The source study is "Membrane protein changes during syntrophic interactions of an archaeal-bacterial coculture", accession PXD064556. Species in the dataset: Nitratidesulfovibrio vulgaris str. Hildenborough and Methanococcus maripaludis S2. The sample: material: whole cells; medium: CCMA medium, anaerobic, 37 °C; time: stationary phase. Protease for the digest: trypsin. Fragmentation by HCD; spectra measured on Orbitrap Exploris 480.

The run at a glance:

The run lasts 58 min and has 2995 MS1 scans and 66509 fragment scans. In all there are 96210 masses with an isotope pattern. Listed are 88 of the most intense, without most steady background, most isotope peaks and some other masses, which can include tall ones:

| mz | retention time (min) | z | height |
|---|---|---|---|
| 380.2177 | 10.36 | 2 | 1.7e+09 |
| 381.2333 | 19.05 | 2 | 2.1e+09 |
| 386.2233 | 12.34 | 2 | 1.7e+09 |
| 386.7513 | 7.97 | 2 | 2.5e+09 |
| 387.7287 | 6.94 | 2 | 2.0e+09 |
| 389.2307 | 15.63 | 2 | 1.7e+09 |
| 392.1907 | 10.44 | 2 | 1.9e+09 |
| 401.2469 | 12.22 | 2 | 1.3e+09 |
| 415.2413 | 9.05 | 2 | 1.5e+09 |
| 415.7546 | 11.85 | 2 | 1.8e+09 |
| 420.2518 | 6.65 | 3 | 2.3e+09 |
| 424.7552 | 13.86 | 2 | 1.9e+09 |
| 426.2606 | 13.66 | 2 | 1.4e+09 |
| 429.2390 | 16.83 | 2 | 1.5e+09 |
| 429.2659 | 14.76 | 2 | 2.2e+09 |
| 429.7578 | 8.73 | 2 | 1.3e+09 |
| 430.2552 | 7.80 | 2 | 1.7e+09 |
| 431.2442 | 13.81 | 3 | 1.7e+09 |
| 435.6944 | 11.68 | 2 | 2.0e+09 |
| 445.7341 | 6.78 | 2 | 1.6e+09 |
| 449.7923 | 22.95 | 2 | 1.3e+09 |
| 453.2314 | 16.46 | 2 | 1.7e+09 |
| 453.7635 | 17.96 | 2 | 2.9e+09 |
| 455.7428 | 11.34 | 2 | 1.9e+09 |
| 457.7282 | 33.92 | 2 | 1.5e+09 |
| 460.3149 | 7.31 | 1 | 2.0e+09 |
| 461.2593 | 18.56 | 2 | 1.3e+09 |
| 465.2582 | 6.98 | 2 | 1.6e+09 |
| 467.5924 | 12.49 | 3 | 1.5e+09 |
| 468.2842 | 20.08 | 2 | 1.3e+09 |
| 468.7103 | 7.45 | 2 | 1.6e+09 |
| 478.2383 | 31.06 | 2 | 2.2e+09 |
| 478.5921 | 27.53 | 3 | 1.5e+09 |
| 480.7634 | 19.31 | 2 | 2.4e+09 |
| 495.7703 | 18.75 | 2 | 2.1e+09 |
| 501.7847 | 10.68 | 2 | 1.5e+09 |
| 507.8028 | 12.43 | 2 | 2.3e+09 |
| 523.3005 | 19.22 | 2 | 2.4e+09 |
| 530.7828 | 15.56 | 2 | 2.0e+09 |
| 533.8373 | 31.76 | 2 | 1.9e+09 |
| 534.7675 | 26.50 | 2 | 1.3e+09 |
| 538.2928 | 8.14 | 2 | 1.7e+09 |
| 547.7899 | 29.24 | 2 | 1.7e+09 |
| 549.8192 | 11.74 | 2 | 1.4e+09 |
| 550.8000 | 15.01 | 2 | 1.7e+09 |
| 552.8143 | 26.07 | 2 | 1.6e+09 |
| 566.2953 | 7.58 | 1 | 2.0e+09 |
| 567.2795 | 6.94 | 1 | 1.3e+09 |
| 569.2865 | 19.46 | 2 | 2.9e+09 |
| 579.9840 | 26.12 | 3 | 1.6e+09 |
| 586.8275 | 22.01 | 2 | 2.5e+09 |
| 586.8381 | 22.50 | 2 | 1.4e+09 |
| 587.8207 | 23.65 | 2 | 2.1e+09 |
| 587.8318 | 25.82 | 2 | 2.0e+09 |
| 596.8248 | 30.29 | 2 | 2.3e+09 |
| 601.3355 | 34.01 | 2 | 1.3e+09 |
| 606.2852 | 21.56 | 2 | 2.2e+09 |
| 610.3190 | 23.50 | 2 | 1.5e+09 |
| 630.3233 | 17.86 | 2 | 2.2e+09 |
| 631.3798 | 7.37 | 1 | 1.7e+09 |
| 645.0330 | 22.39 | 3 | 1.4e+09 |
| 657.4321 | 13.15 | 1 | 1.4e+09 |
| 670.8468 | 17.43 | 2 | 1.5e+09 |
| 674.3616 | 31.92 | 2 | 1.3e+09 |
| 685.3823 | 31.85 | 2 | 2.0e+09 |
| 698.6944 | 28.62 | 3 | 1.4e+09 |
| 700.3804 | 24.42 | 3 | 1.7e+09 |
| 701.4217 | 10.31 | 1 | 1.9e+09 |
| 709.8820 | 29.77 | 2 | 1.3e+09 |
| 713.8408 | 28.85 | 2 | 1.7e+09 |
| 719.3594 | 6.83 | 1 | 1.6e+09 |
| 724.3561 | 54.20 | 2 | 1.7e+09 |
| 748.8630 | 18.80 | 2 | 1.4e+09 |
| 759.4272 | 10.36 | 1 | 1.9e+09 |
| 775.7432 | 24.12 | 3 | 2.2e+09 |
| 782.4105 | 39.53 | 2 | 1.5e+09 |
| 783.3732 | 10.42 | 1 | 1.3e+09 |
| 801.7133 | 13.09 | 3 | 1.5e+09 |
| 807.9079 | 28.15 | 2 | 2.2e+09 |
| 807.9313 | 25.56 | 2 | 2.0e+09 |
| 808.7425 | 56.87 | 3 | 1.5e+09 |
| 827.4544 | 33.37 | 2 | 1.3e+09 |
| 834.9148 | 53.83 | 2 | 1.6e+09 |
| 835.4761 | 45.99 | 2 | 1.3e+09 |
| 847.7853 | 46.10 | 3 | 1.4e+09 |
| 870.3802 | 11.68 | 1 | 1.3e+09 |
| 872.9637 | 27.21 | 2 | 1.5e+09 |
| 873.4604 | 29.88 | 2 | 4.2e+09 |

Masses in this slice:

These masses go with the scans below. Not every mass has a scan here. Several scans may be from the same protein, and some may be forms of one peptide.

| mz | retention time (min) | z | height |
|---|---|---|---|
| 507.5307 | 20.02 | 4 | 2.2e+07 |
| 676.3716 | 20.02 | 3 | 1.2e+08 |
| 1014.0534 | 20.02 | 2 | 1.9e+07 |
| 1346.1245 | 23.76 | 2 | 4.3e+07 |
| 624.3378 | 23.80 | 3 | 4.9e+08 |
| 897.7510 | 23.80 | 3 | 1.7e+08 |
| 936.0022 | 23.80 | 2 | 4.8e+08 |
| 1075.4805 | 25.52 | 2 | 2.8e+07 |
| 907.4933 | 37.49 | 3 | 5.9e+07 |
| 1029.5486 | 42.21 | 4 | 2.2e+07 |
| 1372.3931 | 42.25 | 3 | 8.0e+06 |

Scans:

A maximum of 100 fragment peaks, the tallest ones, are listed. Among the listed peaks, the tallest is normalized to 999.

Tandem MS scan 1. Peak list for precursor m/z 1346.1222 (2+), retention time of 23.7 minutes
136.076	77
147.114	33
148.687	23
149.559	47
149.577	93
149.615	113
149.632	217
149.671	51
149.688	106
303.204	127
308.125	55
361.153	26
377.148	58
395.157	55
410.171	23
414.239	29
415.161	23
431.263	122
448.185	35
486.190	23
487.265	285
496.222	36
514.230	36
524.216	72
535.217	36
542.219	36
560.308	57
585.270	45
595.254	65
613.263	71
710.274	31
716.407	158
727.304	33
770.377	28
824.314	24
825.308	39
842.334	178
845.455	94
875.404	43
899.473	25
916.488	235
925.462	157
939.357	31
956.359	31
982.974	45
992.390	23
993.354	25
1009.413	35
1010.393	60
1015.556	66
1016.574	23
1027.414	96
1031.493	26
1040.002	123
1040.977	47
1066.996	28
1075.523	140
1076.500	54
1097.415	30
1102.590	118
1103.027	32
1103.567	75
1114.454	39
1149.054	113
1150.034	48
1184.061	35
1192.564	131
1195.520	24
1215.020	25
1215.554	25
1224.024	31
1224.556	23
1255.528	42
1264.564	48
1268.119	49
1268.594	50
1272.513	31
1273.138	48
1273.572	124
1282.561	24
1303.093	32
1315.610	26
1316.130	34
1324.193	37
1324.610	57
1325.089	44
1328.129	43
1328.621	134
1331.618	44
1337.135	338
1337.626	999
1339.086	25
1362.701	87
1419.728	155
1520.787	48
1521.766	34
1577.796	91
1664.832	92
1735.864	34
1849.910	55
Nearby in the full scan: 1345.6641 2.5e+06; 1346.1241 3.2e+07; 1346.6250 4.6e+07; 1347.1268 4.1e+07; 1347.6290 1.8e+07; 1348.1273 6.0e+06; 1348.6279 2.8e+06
Putative peptide: SGYSFANDNASGTGPYSVAEREQGVK [99%]
Source protein: Oligopeptide/dipeptide ABC transporter, periplasmic oligopeptide/dipeptide-binding protein (DVU_0169, Q72FP4, Nitratidesulfovibrio vulgaris)
Peak identities: 916.488 -> y8; 842.334 -> b8; 716.407 -> y6; 925.462 -> y18++; 1419.728 -> y13; 1075.523 -> y21++; 1192.564 -> y23++; 303.204 -> y3; 1040.002 -> y20++; 431.263 -> y4; 1102.590 -> y10; 1149.054 -> y22++; 1027.414 -> b10; 845.455 -> y7; 1664.832 -> y16; 1577.796 -> y15; 1362.701 -> y12; 136.076 -> immonium Y; 524.216 -> b5-H2O; 613.263 -> b6; 1015.556 -> y9; 595.254 -> b6-H2O; 1010.393 -> b10-NH3; 377.148 -> b4-H2O; 560.308 -> y5; 1849.910 -> y18; 395.157 -> b4; 308.125 -> b3; 1264.564 -> b25-NH3++; 1520.787 -> y14; 982.974 -> y19++; 585.270 -> a6; 1114.454 -> b11; 825.308 -> b8-NH3; 542.219 -> b5; 514.230 -> a5; 448.185 -> int. FAND; 1184.061 -> y23-NH3++; 1009.413 -> b10-H2O; 1735.864 -> y17; 727.304 -> b7; 147.114 -> y1; 1272.513 -> b13; 710.274 -> b7-NH3; 939.357 -> b9-NH3; 1097.415 -> b11-NH3; 414.239 -> y4-NH3; 1066.996 -> y21-NH3++; 1031.493 -> y20-NH3++; 1215.020 -> b24-NH3++; 824.314 -> b8-H2O; 415.161 -> int. ANDN

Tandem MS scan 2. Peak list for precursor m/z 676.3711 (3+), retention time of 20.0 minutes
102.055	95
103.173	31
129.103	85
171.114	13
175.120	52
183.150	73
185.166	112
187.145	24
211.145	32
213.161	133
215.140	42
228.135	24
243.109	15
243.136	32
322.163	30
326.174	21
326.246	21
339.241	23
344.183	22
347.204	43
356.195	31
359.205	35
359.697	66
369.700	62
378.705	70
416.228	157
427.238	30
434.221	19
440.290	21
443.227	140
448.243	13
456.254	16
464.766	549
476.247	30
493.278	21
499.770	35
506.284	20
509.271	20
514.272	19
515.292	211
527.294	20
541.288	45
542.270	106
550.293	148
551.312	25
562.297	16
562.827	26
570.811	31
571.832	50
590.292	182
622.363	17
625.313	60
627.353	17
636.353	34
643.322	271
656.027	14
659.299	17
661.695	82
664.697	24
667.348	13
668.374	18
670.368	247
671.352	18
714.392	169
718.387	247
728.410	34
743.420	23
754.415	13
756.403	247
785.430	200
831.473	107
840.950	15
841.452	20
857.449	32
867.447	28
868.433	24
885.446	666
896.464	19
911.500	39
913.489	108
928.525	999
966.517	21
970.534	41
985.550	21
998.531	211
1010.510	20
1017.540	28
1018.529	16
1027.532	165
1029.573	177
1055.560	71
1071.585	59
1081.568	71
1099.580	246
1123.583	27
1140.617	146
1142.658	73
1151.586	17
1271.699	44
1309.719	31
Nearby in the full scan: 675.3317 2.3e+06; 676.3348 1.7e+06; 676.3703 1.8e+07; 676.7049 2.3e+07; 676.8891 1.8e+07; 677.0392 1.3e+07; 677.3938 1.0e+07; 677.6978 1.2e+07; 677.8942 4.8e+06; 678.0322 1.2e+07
Putative peptide: RGNVDTIELTPIKNEATR [99%]
Source protein: Oligopeptide/dipeptide ABC transporter, periplasmic oligopeptide/dipeptide-binding protein (DVU_0169, Q72FP4, Nitratidesulfovibrio vulgaris)
Peak identities: 928.525 -> y8; 885.446 -> b8; 464.766 -> y8++; 643.322 -> b6; 756.403 -> b7; 670.368 -> precursor-H2O+++; 718.387 -> y6; 1099.580 -> b10; 515.292 -> y9++; 998.531 -> b9; 590.292 -> y5; 1029.573 -> y9; 550.293 -> b10++; 443.227 -> b8++; 831.473 -> y7; 542.270 -> b5; 102.055 -> immonium E; 1142.658 -> y10; 183.150 -> int. PI-CO; 1081.568 -> b10-H2O; 378.705 -> b7++; 359.697 -> y6++; 369.700 -> b7-H2O++; 625.313 -> b6-H2O; 1071.585 -> a10; 175.120 -> y1; 571.832 -> y10++; 541.288 -> b10-H2O++; 1271.699 -> y11; 347.204 -> y3; 215.140 -> int. TI; 970.534 -> a9; 911.500 -> y8-NH3; 499.770 -> b9++; 728.410 -> a7; 636.353 -> y11++; 243.136 -> int. IE; 211.145 -> int. PI; 857.449 -> a8; 1309.719 -> b12; 322.163 -> b6++; 476.247 -> y4; 562.827 -> y10-H2O++; 187.145 -> int. TI-CO; 743.420 -> y13++; 339.241 -> int. PIK; 344.183 -> int. TIE; 326.174 -> int. TIE-H2O; 841.452 -> b15++ iso1; 506.284 -> y9-H2O++; 434.221 -> b8-H2O++; 514.272 -> a5; 627.353 -> y11-H2O++; 456.254 -> y8-NH3++; 840.950 -> b15++
Apparently also in the isolation window: LVLNQAAQVGPSR (2+, m/z 676.89): 213.161 -> b2; 326.246 -> b3; 359.205 -> y3; 416.228 -> y4; 440.290 -> b4; 714.392 -> y7; 785.430 -> y8; 913.489 -> y9; 1027.532 -> y10; 1140.617 -> y11

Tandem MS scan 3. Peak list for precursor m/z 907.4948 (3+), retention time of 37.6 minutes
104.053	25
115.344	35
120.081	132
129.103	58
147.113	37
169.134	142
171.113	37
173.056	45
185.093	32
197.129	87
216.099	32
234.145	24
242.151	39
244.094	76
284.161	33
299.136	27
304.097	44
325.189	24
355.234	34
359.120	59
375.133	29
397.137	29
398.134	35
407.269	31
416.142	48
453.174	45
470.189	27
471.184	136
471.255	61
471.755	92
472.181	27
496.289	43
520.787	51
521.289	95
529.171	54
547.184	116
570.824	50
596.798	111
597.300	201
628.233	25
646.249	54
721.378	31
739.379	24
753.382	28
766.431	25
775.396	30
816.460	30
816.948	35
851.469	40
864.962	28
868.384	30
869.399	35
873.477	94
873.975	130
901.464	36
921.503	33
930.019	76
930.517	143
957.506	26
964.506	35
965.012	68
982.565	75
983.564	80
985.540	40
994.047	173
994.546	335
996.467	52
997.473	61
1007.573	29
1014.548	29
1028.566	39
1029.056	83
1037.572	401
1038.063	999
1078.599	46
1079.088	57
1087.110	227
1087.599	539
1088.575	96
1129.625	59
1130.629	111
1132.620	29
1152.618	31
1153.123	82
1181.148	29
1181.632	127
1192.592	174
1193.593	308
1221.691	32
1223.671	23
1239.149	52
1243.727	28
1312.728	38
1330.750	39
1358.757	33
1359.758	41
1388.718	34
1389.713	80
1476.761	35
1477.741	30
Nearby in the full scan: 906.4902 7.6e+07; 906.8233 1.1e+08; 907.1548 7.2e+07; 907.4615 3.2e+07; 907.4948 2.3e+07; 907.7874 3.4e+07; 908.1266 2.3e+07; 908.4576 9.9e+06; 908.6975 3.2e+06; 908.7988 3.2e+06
Putative peptide: VAAILKGDVDFISPVPVQDYDQLSK via the M+3 peak [90%]
Source protein: Oligopeptide/dipeptide ABC transporter, periplasmic oligopeptide/dipeptide-binding protein (DVU_0169, Q72FP4, Nitratidesulfovibrio vulgaris)
Peak identities: 1193.593 -> y10 iso1; 597.300 -> y10++ iso1; 1192.592 -> y10; 120.081 -> immonium F; 596.798 -> y10++; 1130.629 -> b11 iso1; 1389.713 -> y12 iso1; 983.564 -> b10 iso1; 982.565 -> b10; 997.473 -> y8 iso1; 1129.625 -> b11; 129.103 -> y1-H2O; 996.467 -> y8; 242.151 -> b3; 1312.728 -> b13-NH3; 147.113 -> y1; 171.113 -> b2; 355.234 -> b4; 1388.718 -> y12; 753.382 -> y6; 234.145 -> y2

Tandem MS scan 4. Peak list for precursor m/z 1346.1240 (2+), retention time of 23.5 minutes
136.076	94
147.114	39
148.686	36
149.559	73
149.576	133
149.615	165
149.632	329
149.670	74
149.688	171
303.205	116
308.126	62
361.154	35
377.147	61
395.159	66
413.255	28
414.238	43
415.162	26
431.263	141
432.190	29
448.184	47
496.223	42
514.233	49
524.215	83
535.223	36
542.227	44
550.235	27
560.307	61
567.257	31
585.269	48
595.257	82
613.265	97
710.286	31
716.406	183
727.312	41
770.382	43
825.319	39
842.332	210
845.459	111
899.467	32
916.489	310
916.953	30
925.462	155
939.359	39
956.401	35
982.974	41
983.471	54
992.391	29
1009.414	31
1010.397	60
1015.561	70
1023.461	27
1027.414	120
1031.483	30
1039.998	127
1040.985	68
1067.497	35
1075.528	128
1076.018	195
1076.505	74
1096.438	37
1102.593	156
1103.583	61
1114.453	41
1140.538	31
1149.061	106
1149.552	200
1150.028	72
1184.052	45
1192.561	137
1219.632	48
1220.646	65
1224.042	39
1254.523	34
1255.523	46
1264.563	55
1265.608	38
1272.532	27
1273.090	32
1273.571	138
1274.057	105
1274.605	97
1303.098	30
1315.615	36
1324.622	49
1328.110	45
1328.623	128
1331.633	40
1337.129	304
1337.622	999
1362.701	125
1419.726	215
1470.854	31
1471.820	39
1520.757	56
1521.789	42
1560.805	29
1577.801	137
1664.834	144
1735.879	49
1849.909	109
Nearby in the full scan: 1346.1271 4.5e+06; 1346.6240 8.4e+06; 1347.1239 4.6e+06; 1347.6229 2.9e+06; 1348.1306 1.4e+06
The same precursor as scan 1 and at about the same time. The peaks in common include scan 1's y17, y18, y18++, y19++, y20++, y21++, y22++ and y23++.
Putative peptide: SGYSFANDNASGTGPYSVAEREQGVK [99%]
Source protein: Oligopeptide/dipeptide ABC transporter, periplasmic oligopeptide/dipeptide-binding protein (DVU_0169, Q72FP4, Nitratidesulfovibrio vulgaris)
Peak identities: 1337.622 -> precursor-NH3++; 916.489 -> y8; 1337.129 -> precursor-H2O++; 1419.726 -> y13; 842.332 -> b8; 716.406 -> y6; 1102.593 -> y10; 925.462 -> y18++; 1664.834 -> y16; 431.263 -> y4; 1577.801 -> y15; 1192.561 -> y23++; 1075.528 -> y21++; 1039.998 -> y20++; 1362.701 -> y12; 1027.414 -> b10; 303.205 -> y3; 845.459 -> y7; 1849.909 -> y18; 1149.061 -> y22++; 613.265 -> b6; 136.076 -> immonium Y; 524.215 -> b5-H2O; 595.257 -> b6-H2O; 1015.561 -> y9; 395.159 -> b4; 308.126 -> b3; 560.307 -> y5; 377.147 -> b4-H2O; 1010.397 -> b10-NH3; 1264.563 -> b25-NH3++; 983.471 -> y19++ iso1; 1735.879 -> y17; 514.233 -> a5; 585.269 -> a6; 448.184 -> int. FAND; 1255.523 -> b13-H2O iso1; 1184.052 -> y23-NH3++; 542.227 -> b5; 414.238 -> y4-NH3; 1114.453 -> b11; 982.974 -> y19++; 727.312 -> b7; 825.319 -> b8-NH3; 147.114 -> y1; 939.359 -> b9-NH3; 1096.438 -> b11-H2O; 1254.523 -> b13-H2O; 899.467 -> y8-NH3; 1009.414 -> b10-H2O; 710.286 -> b7-NH3; 1140.538 -> y22-NH3++; 1031.483 -> y20-NH3++; 916.953 -> y18-NH3++; 413.255 -> y4-H2O; 1272.532 -> b13; 415.162 -> int. ANDN

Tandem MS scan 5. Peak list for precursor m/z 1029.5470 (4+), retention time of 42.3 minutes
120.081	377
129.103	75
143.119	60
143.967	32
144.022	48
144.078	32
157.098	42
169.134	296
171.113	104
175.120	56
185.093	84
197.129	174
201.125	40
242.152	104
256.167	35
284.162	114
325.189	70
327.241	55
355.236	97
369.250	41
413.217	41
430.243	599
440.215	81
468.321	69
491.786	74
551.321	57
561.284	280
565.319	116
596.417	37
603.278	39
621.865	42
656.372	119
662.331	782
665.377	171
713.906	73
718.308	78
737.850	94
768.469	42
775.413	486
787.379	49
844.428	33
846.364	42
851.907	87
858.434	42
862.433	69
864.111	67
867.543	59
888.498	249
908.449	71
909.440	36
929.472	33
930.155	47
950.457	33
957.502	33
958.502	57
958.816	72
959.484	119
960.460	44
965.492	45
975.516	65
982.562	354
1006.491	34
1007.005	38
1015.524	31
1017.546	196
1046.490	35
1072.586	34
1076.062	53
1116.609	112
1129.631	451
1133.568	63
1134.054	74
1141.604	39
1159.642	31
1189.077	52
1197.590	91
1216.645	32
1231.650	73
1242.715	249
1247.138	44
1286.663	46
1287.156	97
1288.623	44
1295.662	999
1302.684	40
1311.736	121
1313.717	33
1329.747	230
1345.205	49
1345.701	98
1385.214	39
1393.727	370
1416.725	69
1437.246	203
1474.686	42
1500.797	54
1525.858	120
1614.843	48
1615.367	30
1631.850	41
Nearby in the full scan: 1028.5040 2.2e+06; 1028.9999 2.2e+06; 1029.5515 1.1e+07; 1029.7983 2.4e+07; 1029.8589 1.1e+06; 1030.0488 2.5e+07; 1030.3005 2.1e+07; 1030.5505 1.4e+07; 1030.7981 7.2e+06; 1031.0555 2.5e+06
Putative peptide: VAAILKGDVDFISPVPVQDYDQLSKNADVELITMPSAR [99%]
Source protein: Oligopeptide/dipeptide ABC transporter, periplasmic oligopeptide/dipeptide-binding protein (DVU_0169, Q72FP4, Nitratidesulfovibrio vulgaris)
Peak identities: 1295.662 -> y23++; 662.331 -> y6; 430.243 -> y4; 775.413 -> y7; 1129.631 -> b11; 120.081 -> immonium F; 1393.727 -> y25++; 982.562 -> b10; 169.134 -> int. PV-CO; 561.284 -> y5; 888.498 -> y8; 1242.715 -> b12; 1329.747 -> b13; 1437.246 -> y26++; 1017.546 -> y9; 197.129 -> int. PV; 665.377 -> b13++; 1311.736 -> b13-H2O; 1525.858 -> b15; 656.372 -> b13-H2O++; 565.319 -> b11++; 284.162 -> int. SPV; 1116.609 -> y10; 171.113 -> b2; 242.152 -> b3; 1345.701 -> y24++ iso1; 355.236 -> b4; 1287.156 -> y23-NH3++; 1197.590 -> y21++; 185.093 -> int. SP; 440.215 -> int. PVQD; 718.308 -> int. PVQDYD; 491.786 -> b10++; 713.906 -> b14++; 1231.650 -> y11; 325.189 -> int. PVQ; 468.321 -> b5; 1416.725 -> y13; 864.111 -> y23+++; 1133.568 -> y20++; 143.119 -> a2; 867.543 -> b9; 958.502 -> y26+++; 175.120 -> y1; 327.241 -> a4; 1076.062 -> y19++; 1189.077 -> y21-NH3++; 1345.205 -> y24++; 1614.843 -> y15-NH3; 1286.663 -> y23-H2O++; 1247.138 -> y22++; 621.865 -> b12++; 157.098 -> int. SP-CO; 768.469 -> b8; 369.250 -> int. AAIL; 413.217 -> y4-NH3; 1631.850 -> y15; 201.125 -> int. IS; 1302.684 -> y12; 603.278 -> int. PVQDY; 1385.214 -> y25-NH3++; 596.417 -> b6; 256.167 -> int. AAI; 929.472 -> y25+++

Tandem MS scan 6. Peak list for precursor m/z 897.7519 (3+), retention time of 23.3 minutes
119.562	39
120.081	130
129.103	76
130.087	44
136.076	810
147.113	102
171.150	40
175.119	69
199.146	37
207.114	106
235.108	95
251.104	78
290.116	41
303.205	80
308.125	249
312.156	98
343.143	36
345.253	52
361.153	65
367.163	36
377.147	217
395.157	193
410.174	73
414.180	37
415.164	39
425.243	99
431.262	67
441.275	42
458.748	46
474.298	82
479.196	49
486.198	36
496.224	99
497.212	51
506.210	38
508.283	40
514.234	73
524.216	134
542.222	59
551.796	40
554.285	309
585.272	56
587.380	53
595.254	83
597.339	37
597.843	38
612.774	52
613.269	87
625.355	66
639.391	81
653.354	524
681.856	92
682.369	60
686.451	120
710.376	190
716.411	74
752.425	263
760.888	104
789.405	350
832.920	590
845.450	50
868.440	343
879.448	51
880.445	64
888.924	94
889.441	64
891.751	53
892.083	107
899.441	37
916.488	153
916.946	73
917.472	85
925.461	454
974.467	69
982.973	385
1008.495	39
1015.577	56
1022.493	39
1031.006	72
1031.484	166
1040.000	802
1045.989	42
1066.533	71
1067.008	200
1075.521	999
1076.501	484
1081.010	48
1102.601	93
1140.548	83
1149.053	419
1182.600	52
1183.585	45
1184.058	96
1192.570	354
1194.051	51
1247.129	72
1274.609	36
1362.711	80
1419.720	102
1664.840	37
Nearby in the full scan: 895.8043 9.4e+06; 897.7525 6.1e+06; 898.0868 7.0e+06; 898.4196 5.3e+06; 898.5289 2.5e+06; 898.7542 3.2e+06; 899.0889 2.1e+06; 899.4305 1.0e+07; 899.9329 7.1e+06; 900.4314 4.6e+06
The same neutral mass as scan 4, in a different charge state and at about the same time. Shared peaks include scan 4's y13, y16, y18++, y19++, y20++, y21++, y22++ and y23++.
Putative peptide: SGYSFANDNASGTGPYSVAEREQGVK [99%]
Source protein: Oligopeptide/dipeptide ABC transporter, periplasmic oligopeptide/dipeptide-binding protein (DVU_0169, Q72FP4, Nitratidesulfovibrio vulgaris)
Peak identities: 1075.521 -> y21++; 136.076 -> immonium Y; 1040.000 -> y20++; 832.920 -> y16++; 925.461 -> y18++; 1149.053 -> y22++; 982.973 -> y19++; 1192.570 -> y23++; 789.405 -> y15++; 868.440 -> y17++; 308.125 -> b3; 377.147 -> b4-H2O; 1067.008 -> y21-NH3++; 395.157 -> b4; 710.376 -> y13++; 1031.484 -> y20-NH3++; 916.488 -> y8; 524.216 -> b5-H2O; 120.081 -> immonium F; 892.083 -> precursor-NH3+++; 207.114 -> int. SF-CO; 760.888 -> y14++; 147.113 -> y1; 1419.720 -> y13; 1184.058 -> y23-NH3++; 235.108 -> int. SF; 1102.601 -> y10; 681.856 -> y12++; 613.269 -> b6; 1140.548 -> y22-NH3++; 595.254 -> b6-H2O; 303.205 -> y3; 1362.711 -> y12; 251.104 -> int. YS; 129.103 -> y1-H2O; 716.411 -> y6; 916.946 -> y18-NH3++; 514.234 -> a5; 1031.006 -> y20-H2O++; 974.467 -> y19-NH3++; 431.262 -> y4; 542.222 -> b5; 585.272 -> a6; 891.751 -> precursor-H2O+++; 845.450 -> y7; 458.748 -> y8++; 130.087 -> y1-NH3; 290.116 -> b3-H2O; 508.283 -> y9++; 551.796 -> y10++; 1664.840 -> y16; 367.163 -> a4

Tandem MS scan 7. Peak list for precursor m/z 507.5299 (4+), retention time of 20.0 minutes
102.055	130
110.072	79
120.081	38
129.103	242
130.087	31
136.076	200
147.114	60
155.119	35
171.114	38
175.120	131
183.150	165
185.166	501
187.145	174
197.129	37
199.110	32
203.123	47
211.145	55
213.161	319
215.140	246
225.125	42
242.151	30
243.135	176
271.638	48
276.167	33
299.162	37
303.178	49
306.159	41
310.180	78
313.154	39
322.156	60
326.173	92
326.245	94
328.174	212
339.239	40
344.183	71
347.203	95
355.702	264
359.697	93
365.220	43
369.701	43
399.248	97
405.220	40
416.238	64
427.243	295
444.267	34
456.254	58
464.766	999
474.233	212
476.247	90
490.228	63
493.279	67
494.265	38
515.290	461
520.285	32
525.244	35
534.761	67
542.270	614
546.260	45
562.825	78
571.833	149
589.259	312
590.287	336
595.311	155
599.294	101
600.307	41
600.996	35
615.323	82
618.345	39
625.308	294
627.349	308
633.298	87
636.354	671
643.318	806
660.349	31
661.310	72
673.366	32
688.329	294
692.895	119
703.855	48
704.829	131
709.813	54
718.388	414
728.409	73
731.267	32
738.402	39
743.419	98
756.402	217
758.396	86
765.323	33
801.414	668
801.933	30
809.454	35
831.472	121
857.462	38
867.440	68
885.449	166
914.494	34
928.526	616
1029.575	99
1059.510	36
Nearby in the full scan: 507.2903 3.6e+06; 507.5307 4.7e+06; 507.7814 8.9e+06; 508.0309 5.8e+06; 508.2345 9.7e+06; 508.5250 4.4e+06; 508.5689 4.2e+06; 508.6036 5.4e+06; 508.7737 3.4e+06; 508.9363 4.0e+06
The same neutral mass as scan 2, in a different charge state and at about the same time. Shared peaks include scan 2's y7, y8, y8++, y9, y9++, y10++, y11++ and y13++.
Putative peptide: RGNVDTIELTPIKNEATR [99%]
Source protein: Oligopeptide/dipeptide ABC transporter, periplasmic oligopeptide/dipeptide-binding protein (DVU_0169, Q72FP4, Nitratidesulfovibrio vulgaris)
Peak identities: 464.766 -> y8++; 643.318 -> b6; 636.354 -> y11++; 928.526 -> y8; 542.270 -> b5; 515.290 -> y9++; 718.388 -> y6; 590.287 -> y5; 627.349 -> y11-H2O++; 427.243 -> b4; 625.308 -> b6-H2O; 215.140 -> int. TI; 756.402 -> b7; 328.174 -> b3; 243.135 -> int. IE; 187.145 -> int. TI-CO; 885.449 -> b8; 571.833 -> y10++; 175.120 -> y1; 102.055 -> immonium E; 831.472 -> y7; 692.895 -> y12++; 1029.575 -> y9; 743.419 -> y13++; 399.248 -> a4; 347.203 -> y3; 359.697 -> y6++; 326.173 -> int. TIE-H2O; 476.247 -> y4; 615.323 -> a6; 562.825 -> y10-H2O++; 310.180 -> y8+++; 728.409 -> a7; 344.183 -> int. TIE; 867.440 -> b8-H2O; 416.238 -> y7++; 456.254 -> y8-NH3++; 271.638 -> b5++; 369.701 -> b7-H2O++; 225.125 -> int. IE-H2O; 339.239 -> int. PIK; 313.154 -> b6-H2O++; 171.114 -> int. TP-CO; 197.129 -> int. TI-H2O; 525.244 -> b5-NH3; 276.167 -> y2; 199.110 -> int. TP
Apparently also in the isolation window: IPLHPDLTSAGDAGR (3+, m/z 507.27): 211.145 -> b2; 303.178 -> y3; 633.298 -> y7; 673.366 -> b6; 1059.510 -> y11

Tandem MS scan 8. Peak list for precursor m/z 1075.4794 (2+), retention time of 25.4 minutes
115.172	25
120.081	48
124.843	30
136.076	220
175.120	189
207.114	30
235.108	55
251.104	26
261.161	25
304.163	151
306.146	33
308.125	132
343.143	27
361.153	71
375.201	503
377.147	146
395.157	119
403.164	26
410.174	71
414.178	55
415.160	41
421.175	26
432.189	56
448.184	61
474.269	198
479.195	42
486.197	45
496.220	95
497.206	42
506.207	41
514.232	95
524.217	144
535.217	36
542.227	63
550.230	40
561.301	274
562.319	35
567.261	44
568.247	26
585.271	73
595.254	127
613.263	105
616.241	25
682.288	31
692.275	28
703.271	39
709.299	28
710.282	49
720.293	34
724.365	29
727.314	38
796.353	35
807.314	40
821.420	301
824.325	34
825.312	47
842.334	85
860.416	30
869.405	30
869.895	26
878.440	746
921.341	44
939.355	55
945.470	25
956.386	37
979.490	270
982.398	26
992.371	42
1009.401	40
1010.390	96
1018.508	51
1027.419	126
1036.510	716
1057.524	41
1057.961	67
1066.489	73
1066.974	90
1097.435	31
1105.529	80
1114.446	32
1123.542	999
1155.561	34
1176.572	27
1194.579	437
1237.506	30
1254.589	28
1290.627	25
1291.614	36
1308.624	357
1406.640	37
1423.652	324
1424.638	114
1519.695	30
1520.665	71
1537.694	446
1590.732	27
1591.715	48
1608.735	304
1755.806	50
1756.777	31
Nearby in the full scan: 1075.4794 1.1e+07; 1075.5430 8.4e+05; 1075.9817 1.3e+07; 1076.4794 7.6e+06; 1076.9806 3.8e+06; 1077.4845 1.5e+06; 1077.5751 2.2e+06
Against scan 1, this peptide measures about 541.29 Da lighter. The peaks in common include scan 1's b3, b4, b5, b6, b7, b8, b10 and b11. Moved by the same mass: scan 1's y6 to 175.120 (y1 here), y7 to 304.163 (y2 here), y8 to 375.201 (y3 here), y9 to 474.269 (y4 here), y10 to 561.301 (y5 here).
Putative peptide: SGYSFANDNASGTGPYSVAER [99%]
Source protein: Oligopeptide/dipeptide ABC transporter, periplasmic oligopeptide/dipeptide-binding protein (DVU_0169, Q72FP4, Nitratidesulfovibrio vulgaris)
Peak identities: 1123.542 -> y11; 878.440 -> y8; 1036.510 -> y10; 375.201 -> y3; 1537.694 -> y15; 1194.579 -> y12; 1308.624 -> y13; 1423.652 -> y14; 1608.735 -> y16; 821.420 -> y7; 561.301 -> y5; 979.490 -> y9; 136.076 -> immonium Y; 474.269 -> y4; 175.120 -> y1; 304.163 -> y2; 377.147 -> b4-H2O; 524.217 -> b5-H2O; 308.125 -> b3; 595.254 -> b6-H2O; 1027.419 -> b10; 395.157 -> b4; 613.263 -> b6; 1010.390 -> b10-NH3; 514.232 -> a5; 1066.974 -> precursor-NH3++; 842.334 -> b8; 1105.529 -> y11-H2O; 585.271 -> a6; 1520.665 -> y15-NH3; 542.227 -> b5; 448.184 -> int. FAND; 235.108 -> int. SF; 939.355 -> b9-NH3; 1018.508 -> y10-H2O; 1755.806 -> y17; 710.282 -> b7-NH3; 1591.715 -> y16-NH3; 120.081 -> immonium F; 825.312 -> b8-NH3; 415.160 -> int. ANDN; 1009.401 -> b10-H2O; 727.314 -> b7; 956.386 -> b9; 796.353 -> y16-NH3++; 824.325 -> b8-H2O; 306.146 -> int. SFA; 1114.446 -> b11; 869.405 -> y17-H2O++; 1519.695 -> y15-H2O; 207.114 -> int. SF-CO; 724.365 -> y6; 709.299 -> b7-H2O; 1176.572 -> y12-H2O; 1590.732 -> y16-H2O; 869.895 -> y17-NH3++; 251.104 -> int. YS

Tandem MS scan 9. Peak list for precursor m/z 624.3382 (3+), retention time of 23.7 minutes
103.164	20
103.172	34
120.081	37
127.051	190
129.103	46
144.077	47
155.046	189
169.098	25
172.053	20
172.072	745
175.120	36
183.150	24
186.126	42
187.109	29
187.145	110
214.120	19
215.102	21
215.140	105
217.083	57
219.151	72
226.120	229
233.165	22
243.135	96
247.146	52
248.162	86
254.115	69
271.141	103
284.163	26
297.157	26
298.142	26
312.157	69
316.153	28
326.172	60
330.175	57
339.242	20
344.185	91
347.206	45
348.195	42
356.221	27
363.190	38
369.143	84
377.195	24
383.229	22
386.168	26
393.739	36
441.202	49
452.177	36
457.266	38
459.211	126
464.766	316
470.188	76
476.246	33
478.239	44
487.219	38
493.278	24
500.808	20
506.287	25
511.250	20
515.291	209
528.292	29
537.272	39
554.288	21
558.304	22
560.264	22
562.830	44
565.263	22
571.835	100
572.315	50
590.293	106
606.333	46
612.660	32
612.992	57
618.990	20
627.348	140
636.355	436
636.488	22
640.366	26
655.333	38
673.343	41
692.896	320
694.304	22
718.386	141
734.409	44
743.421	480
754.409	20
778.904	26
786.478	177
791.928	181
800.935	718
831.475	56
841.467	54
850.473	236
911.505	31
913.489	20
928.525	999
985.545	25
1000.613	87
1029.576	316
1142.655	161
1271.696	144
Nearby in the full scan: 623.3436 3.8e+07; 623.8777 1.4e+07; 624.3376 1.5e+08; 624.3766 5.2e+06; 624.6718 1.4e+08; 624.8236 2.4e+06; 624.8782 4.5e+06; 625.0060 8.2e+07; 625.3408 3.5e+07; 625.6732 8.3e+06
Relative to scan 7, the neutral mass is about 156.10 Da lighter. The peaks in common include that scan's y8, y8++, y9, y9++, y10++, y11++, y12++ and y13++. Moved by the same mass: scan 7's b3 to 172.072 (b2 here), b4 to 271.141 (b3 here), b5 to 386.168 (b4 here), b6 to 487.219 (b5 here).
Putative peptide: GNVDTIELTPIKNEATR [99%]
Source protein: Oligopeptide/dipeptide ABC transporter, periplasmic oligopeptide/dipeptide-binding protein (DVU_0169, Q72FP4, Nitratidesulfovibrio vulgaris)
Peak identities: 928.525 -> y8; 172.072 -> b2; 800.935 -> y14++; 743.421 -> y13++; 636.355 -> y11++; 692.896 -> y12++; 464.766 -> y8++; 1029.576 -> y9; 850.473 -> y15++; 515.291 -> y9++; 155.046 -> b2-NH3; 791.928 -> y14-H2O++; 1142.655 -> y10; 1271.696 -> y11; 718.386 -> y6; 627.348 -> y11-H2O++; 459.211 -> int. DTIE; 187.145 -> int. TI-CO; 590.293 -> y5; 215.140 -> int. TI; 271.141 -> b3; 571.835 -> y10++; 243.135 -> int. IE; 344.185 -> int. TIE; 369.143 -> b4-NH3; 470.188 -> b5-NH3; 254.115 -> b3-NH3; 326.172 -> int. TIE-H2O; 330.175 -> y3-NH3; 217.083 -> int. DT; 831.475 -> y7; 841.467 -> y15-H2O++; 144.077 -> a2; 347.206 -> y3; 562.830 -> y10-H2O++; 734.409 -> y13-H2O++; 186.126 -> int. NV-CO; 487.219 -> b5; 457.266 -> int. TIEL; 175.120 -> y1; 476.246 -> y4; 911.505 -> y8-NH3; 187.109 -> int. VD-CO; 316.153 -> int. VDT; 356.221 -> int. IEL; 386.168 -> b4; 298.142 -> int. VDT-H2O; 506.287 -> y9-H2O++; 215.102 -> int. VD; 339.242 -> int. PIK; 214.120 -> int. NV

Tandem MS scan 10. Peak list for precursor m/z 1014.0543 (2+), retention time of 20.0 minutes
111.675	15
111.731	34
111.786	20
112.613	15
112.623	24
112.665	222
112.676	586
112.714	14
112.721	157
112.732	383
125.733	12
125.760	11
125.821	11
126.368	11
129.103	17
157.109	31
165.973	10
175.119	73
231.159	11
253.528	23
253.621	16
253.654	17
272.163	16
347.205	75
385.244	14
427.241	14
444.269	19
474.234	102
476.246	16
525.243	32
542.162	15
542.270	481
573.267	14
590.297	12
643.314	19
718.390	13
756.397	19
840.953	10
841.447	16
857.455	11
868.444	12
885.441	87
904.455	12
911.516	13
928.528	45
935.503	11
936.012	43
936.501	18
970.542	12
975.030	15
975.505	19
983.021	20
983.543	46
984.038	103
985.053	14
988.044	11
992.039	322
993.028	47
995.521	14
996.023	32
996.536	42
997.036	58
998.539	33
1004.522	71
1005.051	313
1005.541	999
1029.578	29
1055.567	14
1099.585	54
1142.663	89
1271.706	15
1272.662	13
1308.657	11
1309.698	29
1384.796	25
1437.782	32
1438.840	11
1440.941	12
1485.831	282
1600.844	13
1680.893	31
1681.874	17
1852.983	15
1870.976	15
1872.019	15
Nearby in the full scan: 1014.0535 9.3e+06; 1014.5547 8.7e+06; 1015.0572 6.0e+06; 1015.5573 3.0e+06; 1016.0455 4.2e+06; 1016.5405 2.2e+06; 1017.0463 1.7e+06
The same neutral mass as scan 2, at another charge and at about the same time. The peaks in common include scan 2's y3, y4, y5, y6, y8, y9, y10 and y11.
Putative peptide: RGNVDTIELTPIKNEATR [99%]
Source protein: Oligopeptide/dipeptide ABC transporter, periplasmic oligopeptide/dipeptide-binding protein (DVU_0169, Q72FP4, Nitratidesulfovibrio vulgaris)
Peak identities: 1005.541 -> precursor-NH3++; 542.270 -> b5; 1005.051 -> precursor-H2O++; 1485.831 -> y13; 1142.663 -> y10; 885.441 -> b8; 347.205 -> y3; 175.119 -> y1; 1099.585 -> b10; 928.528 -> y8; 936.012 -> y17++; 998.539 -> b9; 1437.782 -> b13; 525.243 -> b5-NH3; 157.109 -> y1-H2O; 1680.893 -> b15; 1029.578 -> y9; 1309.698 -> b12; 1384.796 -> y12; 643.314 -> b6; 756.397 -> b7; 841.447 -> y15-H2O++; 476.246 -> y4; 1852.983 -> b17; 1271.706 -> y11; 1870.976 -> y17; 427.241 -> b4; 573.267 -> y5-NH3; 718.390 -> y6; 1600.844 -> y14; 970.542 -> a9; 590.297 -> y5; 857.455 -> a8; 840.953 -> b15++

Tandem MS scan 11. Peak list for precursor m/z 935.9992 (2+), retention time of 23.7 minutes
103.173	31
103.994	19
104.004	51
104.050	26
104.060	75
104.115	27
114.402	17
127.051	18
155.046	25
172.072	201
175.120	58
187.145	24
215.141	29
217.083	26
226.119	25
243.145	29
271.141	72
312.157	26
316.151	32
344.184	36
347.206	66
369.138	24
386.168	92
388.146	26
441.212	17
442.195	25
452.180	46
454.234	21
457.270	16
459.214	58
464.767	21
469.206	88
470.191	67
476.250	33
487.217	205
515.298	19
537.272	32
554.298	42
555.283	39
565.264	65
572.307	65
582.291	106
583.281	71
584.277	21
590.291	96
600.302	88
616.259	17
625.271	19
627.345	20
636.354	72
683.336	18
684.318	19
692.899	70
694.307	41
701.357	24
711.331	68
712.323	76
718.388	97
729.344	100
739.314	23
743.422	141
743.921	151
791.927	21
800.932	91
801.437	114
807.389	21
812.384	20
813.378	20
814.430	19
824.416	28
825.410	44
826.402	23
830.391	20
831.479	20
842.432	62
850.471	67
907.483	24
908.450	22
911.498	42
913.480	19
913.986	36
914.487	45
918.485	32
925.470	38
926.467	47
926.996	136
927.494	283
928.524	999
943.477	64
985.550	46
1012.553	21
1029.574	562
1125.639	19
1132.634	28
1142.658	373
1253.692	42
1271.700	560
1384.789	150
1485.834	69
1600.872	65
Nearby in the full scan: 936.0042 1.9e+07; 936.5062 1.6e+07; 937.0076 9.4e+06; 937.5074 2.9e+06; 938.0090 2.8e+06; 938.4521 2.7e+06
The same neutral mass as scan 9, at another charge and at about the same time. Recurring here: scan 9's y9, y10, y11, y11++, y12++, y13++, y14++ and y15++.
Putative peptide: GNVDTIELTPIKNEATR [99%]
Source protein: Oligopeptide/dipeptide ABC transporter, periplasmic oligopeptide/dipeptide-binding protein (DVU_0169, Q72FP4, Nitratidesulfovibrio vulgaris)
Peak identities: 928.524 -> y8; 1029.574 -> y9; 1271.700 -> y11; 1142.658 -> y10; 927.494 -> precursor-NH3++; 487.217 -> b5; 172.072 -> b2; 743.921 -> y13++ iso1; 1384.789 -> y12; 743.422 -> y13++; 926.996 -> precursor-H2O++; 801.437 -> y14++ iso1; 582.291 -> b6-H2O; 729.344 -> b7; 718.388 -> y6; 590.291 -> y5; 386.168 -> b4; 800.932 -> y14++; 600.302 -> b6; 469.206 -> b5-H2O; 712.323 -> b7-NH3; 271.141 -> b3; 636.354 -> y11++; 583.281 -> b6-NH3; 692.899 -> y12++; 1485.834 -> y13; 711.331 -> b7-H2O; 470.191 -> b5-NH3; 850.471 -> y15++; 347.206 -> y3; 1600.872 -> y14; 572.307 -> a6; 943.477 -> b9; 842.432 -> b8; 459.214 -> int. DTIE; 175.120 -> y1; 825.410 -> b8-NH3; 911.498 -> y8-NH3; 1253.692 -> y11-H2O; 925.470 -> b9-H2O; 344.184 -> int. TIE; 476.250 -> y4; 316.151 -> int. VDT; 215.141 -> int. TI; 243.145 -> a3; 824.416 -> b8-H2O; 217.083 -> int. DT; 155.046 -> b2-NH3; 187.145 -> int. TI-CO; 701.357 -> y6-NH3; 907.483 -> y16++; 1012.553 -> y9-NH3; 791.927 -> y14-H2O++; 464.767 -> y8++; 627.345 -> y11-H2O++; 831.479 -> y7; 1125.639 -> y10-NH3; 814.430 -> a8; 457.270 -> int. TIEL

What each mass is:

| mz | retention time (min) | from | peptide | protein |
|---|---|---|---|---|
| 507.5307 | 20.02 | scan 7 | RGNVDTIELTPIKNEATR | Oligopeptide/dipeptide ABC transporter, periplasmic oligopeptide/dipeptide-binding protein (Q72FP4) |
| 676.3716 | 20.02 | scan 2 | RGNVDTIELTPIKNEATR | Oligopeptide/dipeptide ABC transporter, periplasmic oligopeptide/dipeptide-binding protein (Q72FP4) |
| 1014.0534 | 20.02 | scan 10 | RGNVDTIELTPIKNEATR | Oligopeptide/dipeptide ABC transporter, periplasmic oligopeptide/dipeptide-binding protein (Q72FP4) |
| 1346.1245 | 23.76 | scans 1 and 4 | SGYSFANDNASGTGPYSVAEREQGVK | Oligopeptide/dipeptide ABC transporter, periplasmic oligopeptide/dipeptide-binding protein (Q72FP4) |
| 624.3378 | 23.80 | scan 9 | GNVDTIELTPIKNEATR | Oligopeptide/dipeptide ABC transporter, periplasmic oligopeptide/dipeptide-binding protein (Q72FP4) |
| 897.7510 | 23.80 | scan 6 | SGYSFANDNASGTGPYSVAEREQGVK | Oligopeptide/dipeptide ABC transporter, periplasmic oligopeptide/dipeptide-binding protein (Q72FP4) |
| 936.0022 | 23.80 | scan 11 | GNVDTIELTPIKNEATR | Oligopeptide/dipeptide ABC transporter, periplasmic oligopeptide/dipeptide-binding protein (Q72FP4) |
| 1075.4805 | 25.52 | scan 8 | SGYSFANDNASGTGPYSVAER | Oligopeptide/dipeptide ABC transporter, periplasmic oligopeptide/dipeptide-binding protein (Q72FP4) |
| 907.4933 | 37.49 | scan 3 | VAAILKGDVDFISPVPVQDYDQLSK via the M+3 peak | Oligopeptide/dipeptide ABC transporter, periplasmic oligopeptide/dipeptide-binding protein (Q72FP4) |
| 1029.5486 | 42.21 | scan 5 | VAAILKGDVDFISPVPVQDYDQLSKNADVELITMPSAR | Oligopeptide/dipeptide ABC transporter, periplasmic oligopeptide/dipeptide-binding protein (Q72FP4) |
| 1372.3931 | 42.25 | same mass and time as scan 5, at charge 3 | VAAILKGDVDFISPVPVQDYDQLSKNADVELITMPSAR | Oligopeptide/dipeptide ABC transporter, periplasmic oligopeptide/dipeptide-binding protein (Q72FP4) |

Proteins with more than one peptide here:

- Scans 1, 2, 3, 4, 5, 6, 7, 8, 9, 10 and 11: 6 peptides of Oligopeptide/dipeptide ABC transporter, periplasmic oligopeptide/dipeptide-binding protein (DVU_0169, Q72FP4, Nitratidesulfovibrio vulgaris). These scans cover residues 181-206 and 219-274 of its 520 residues.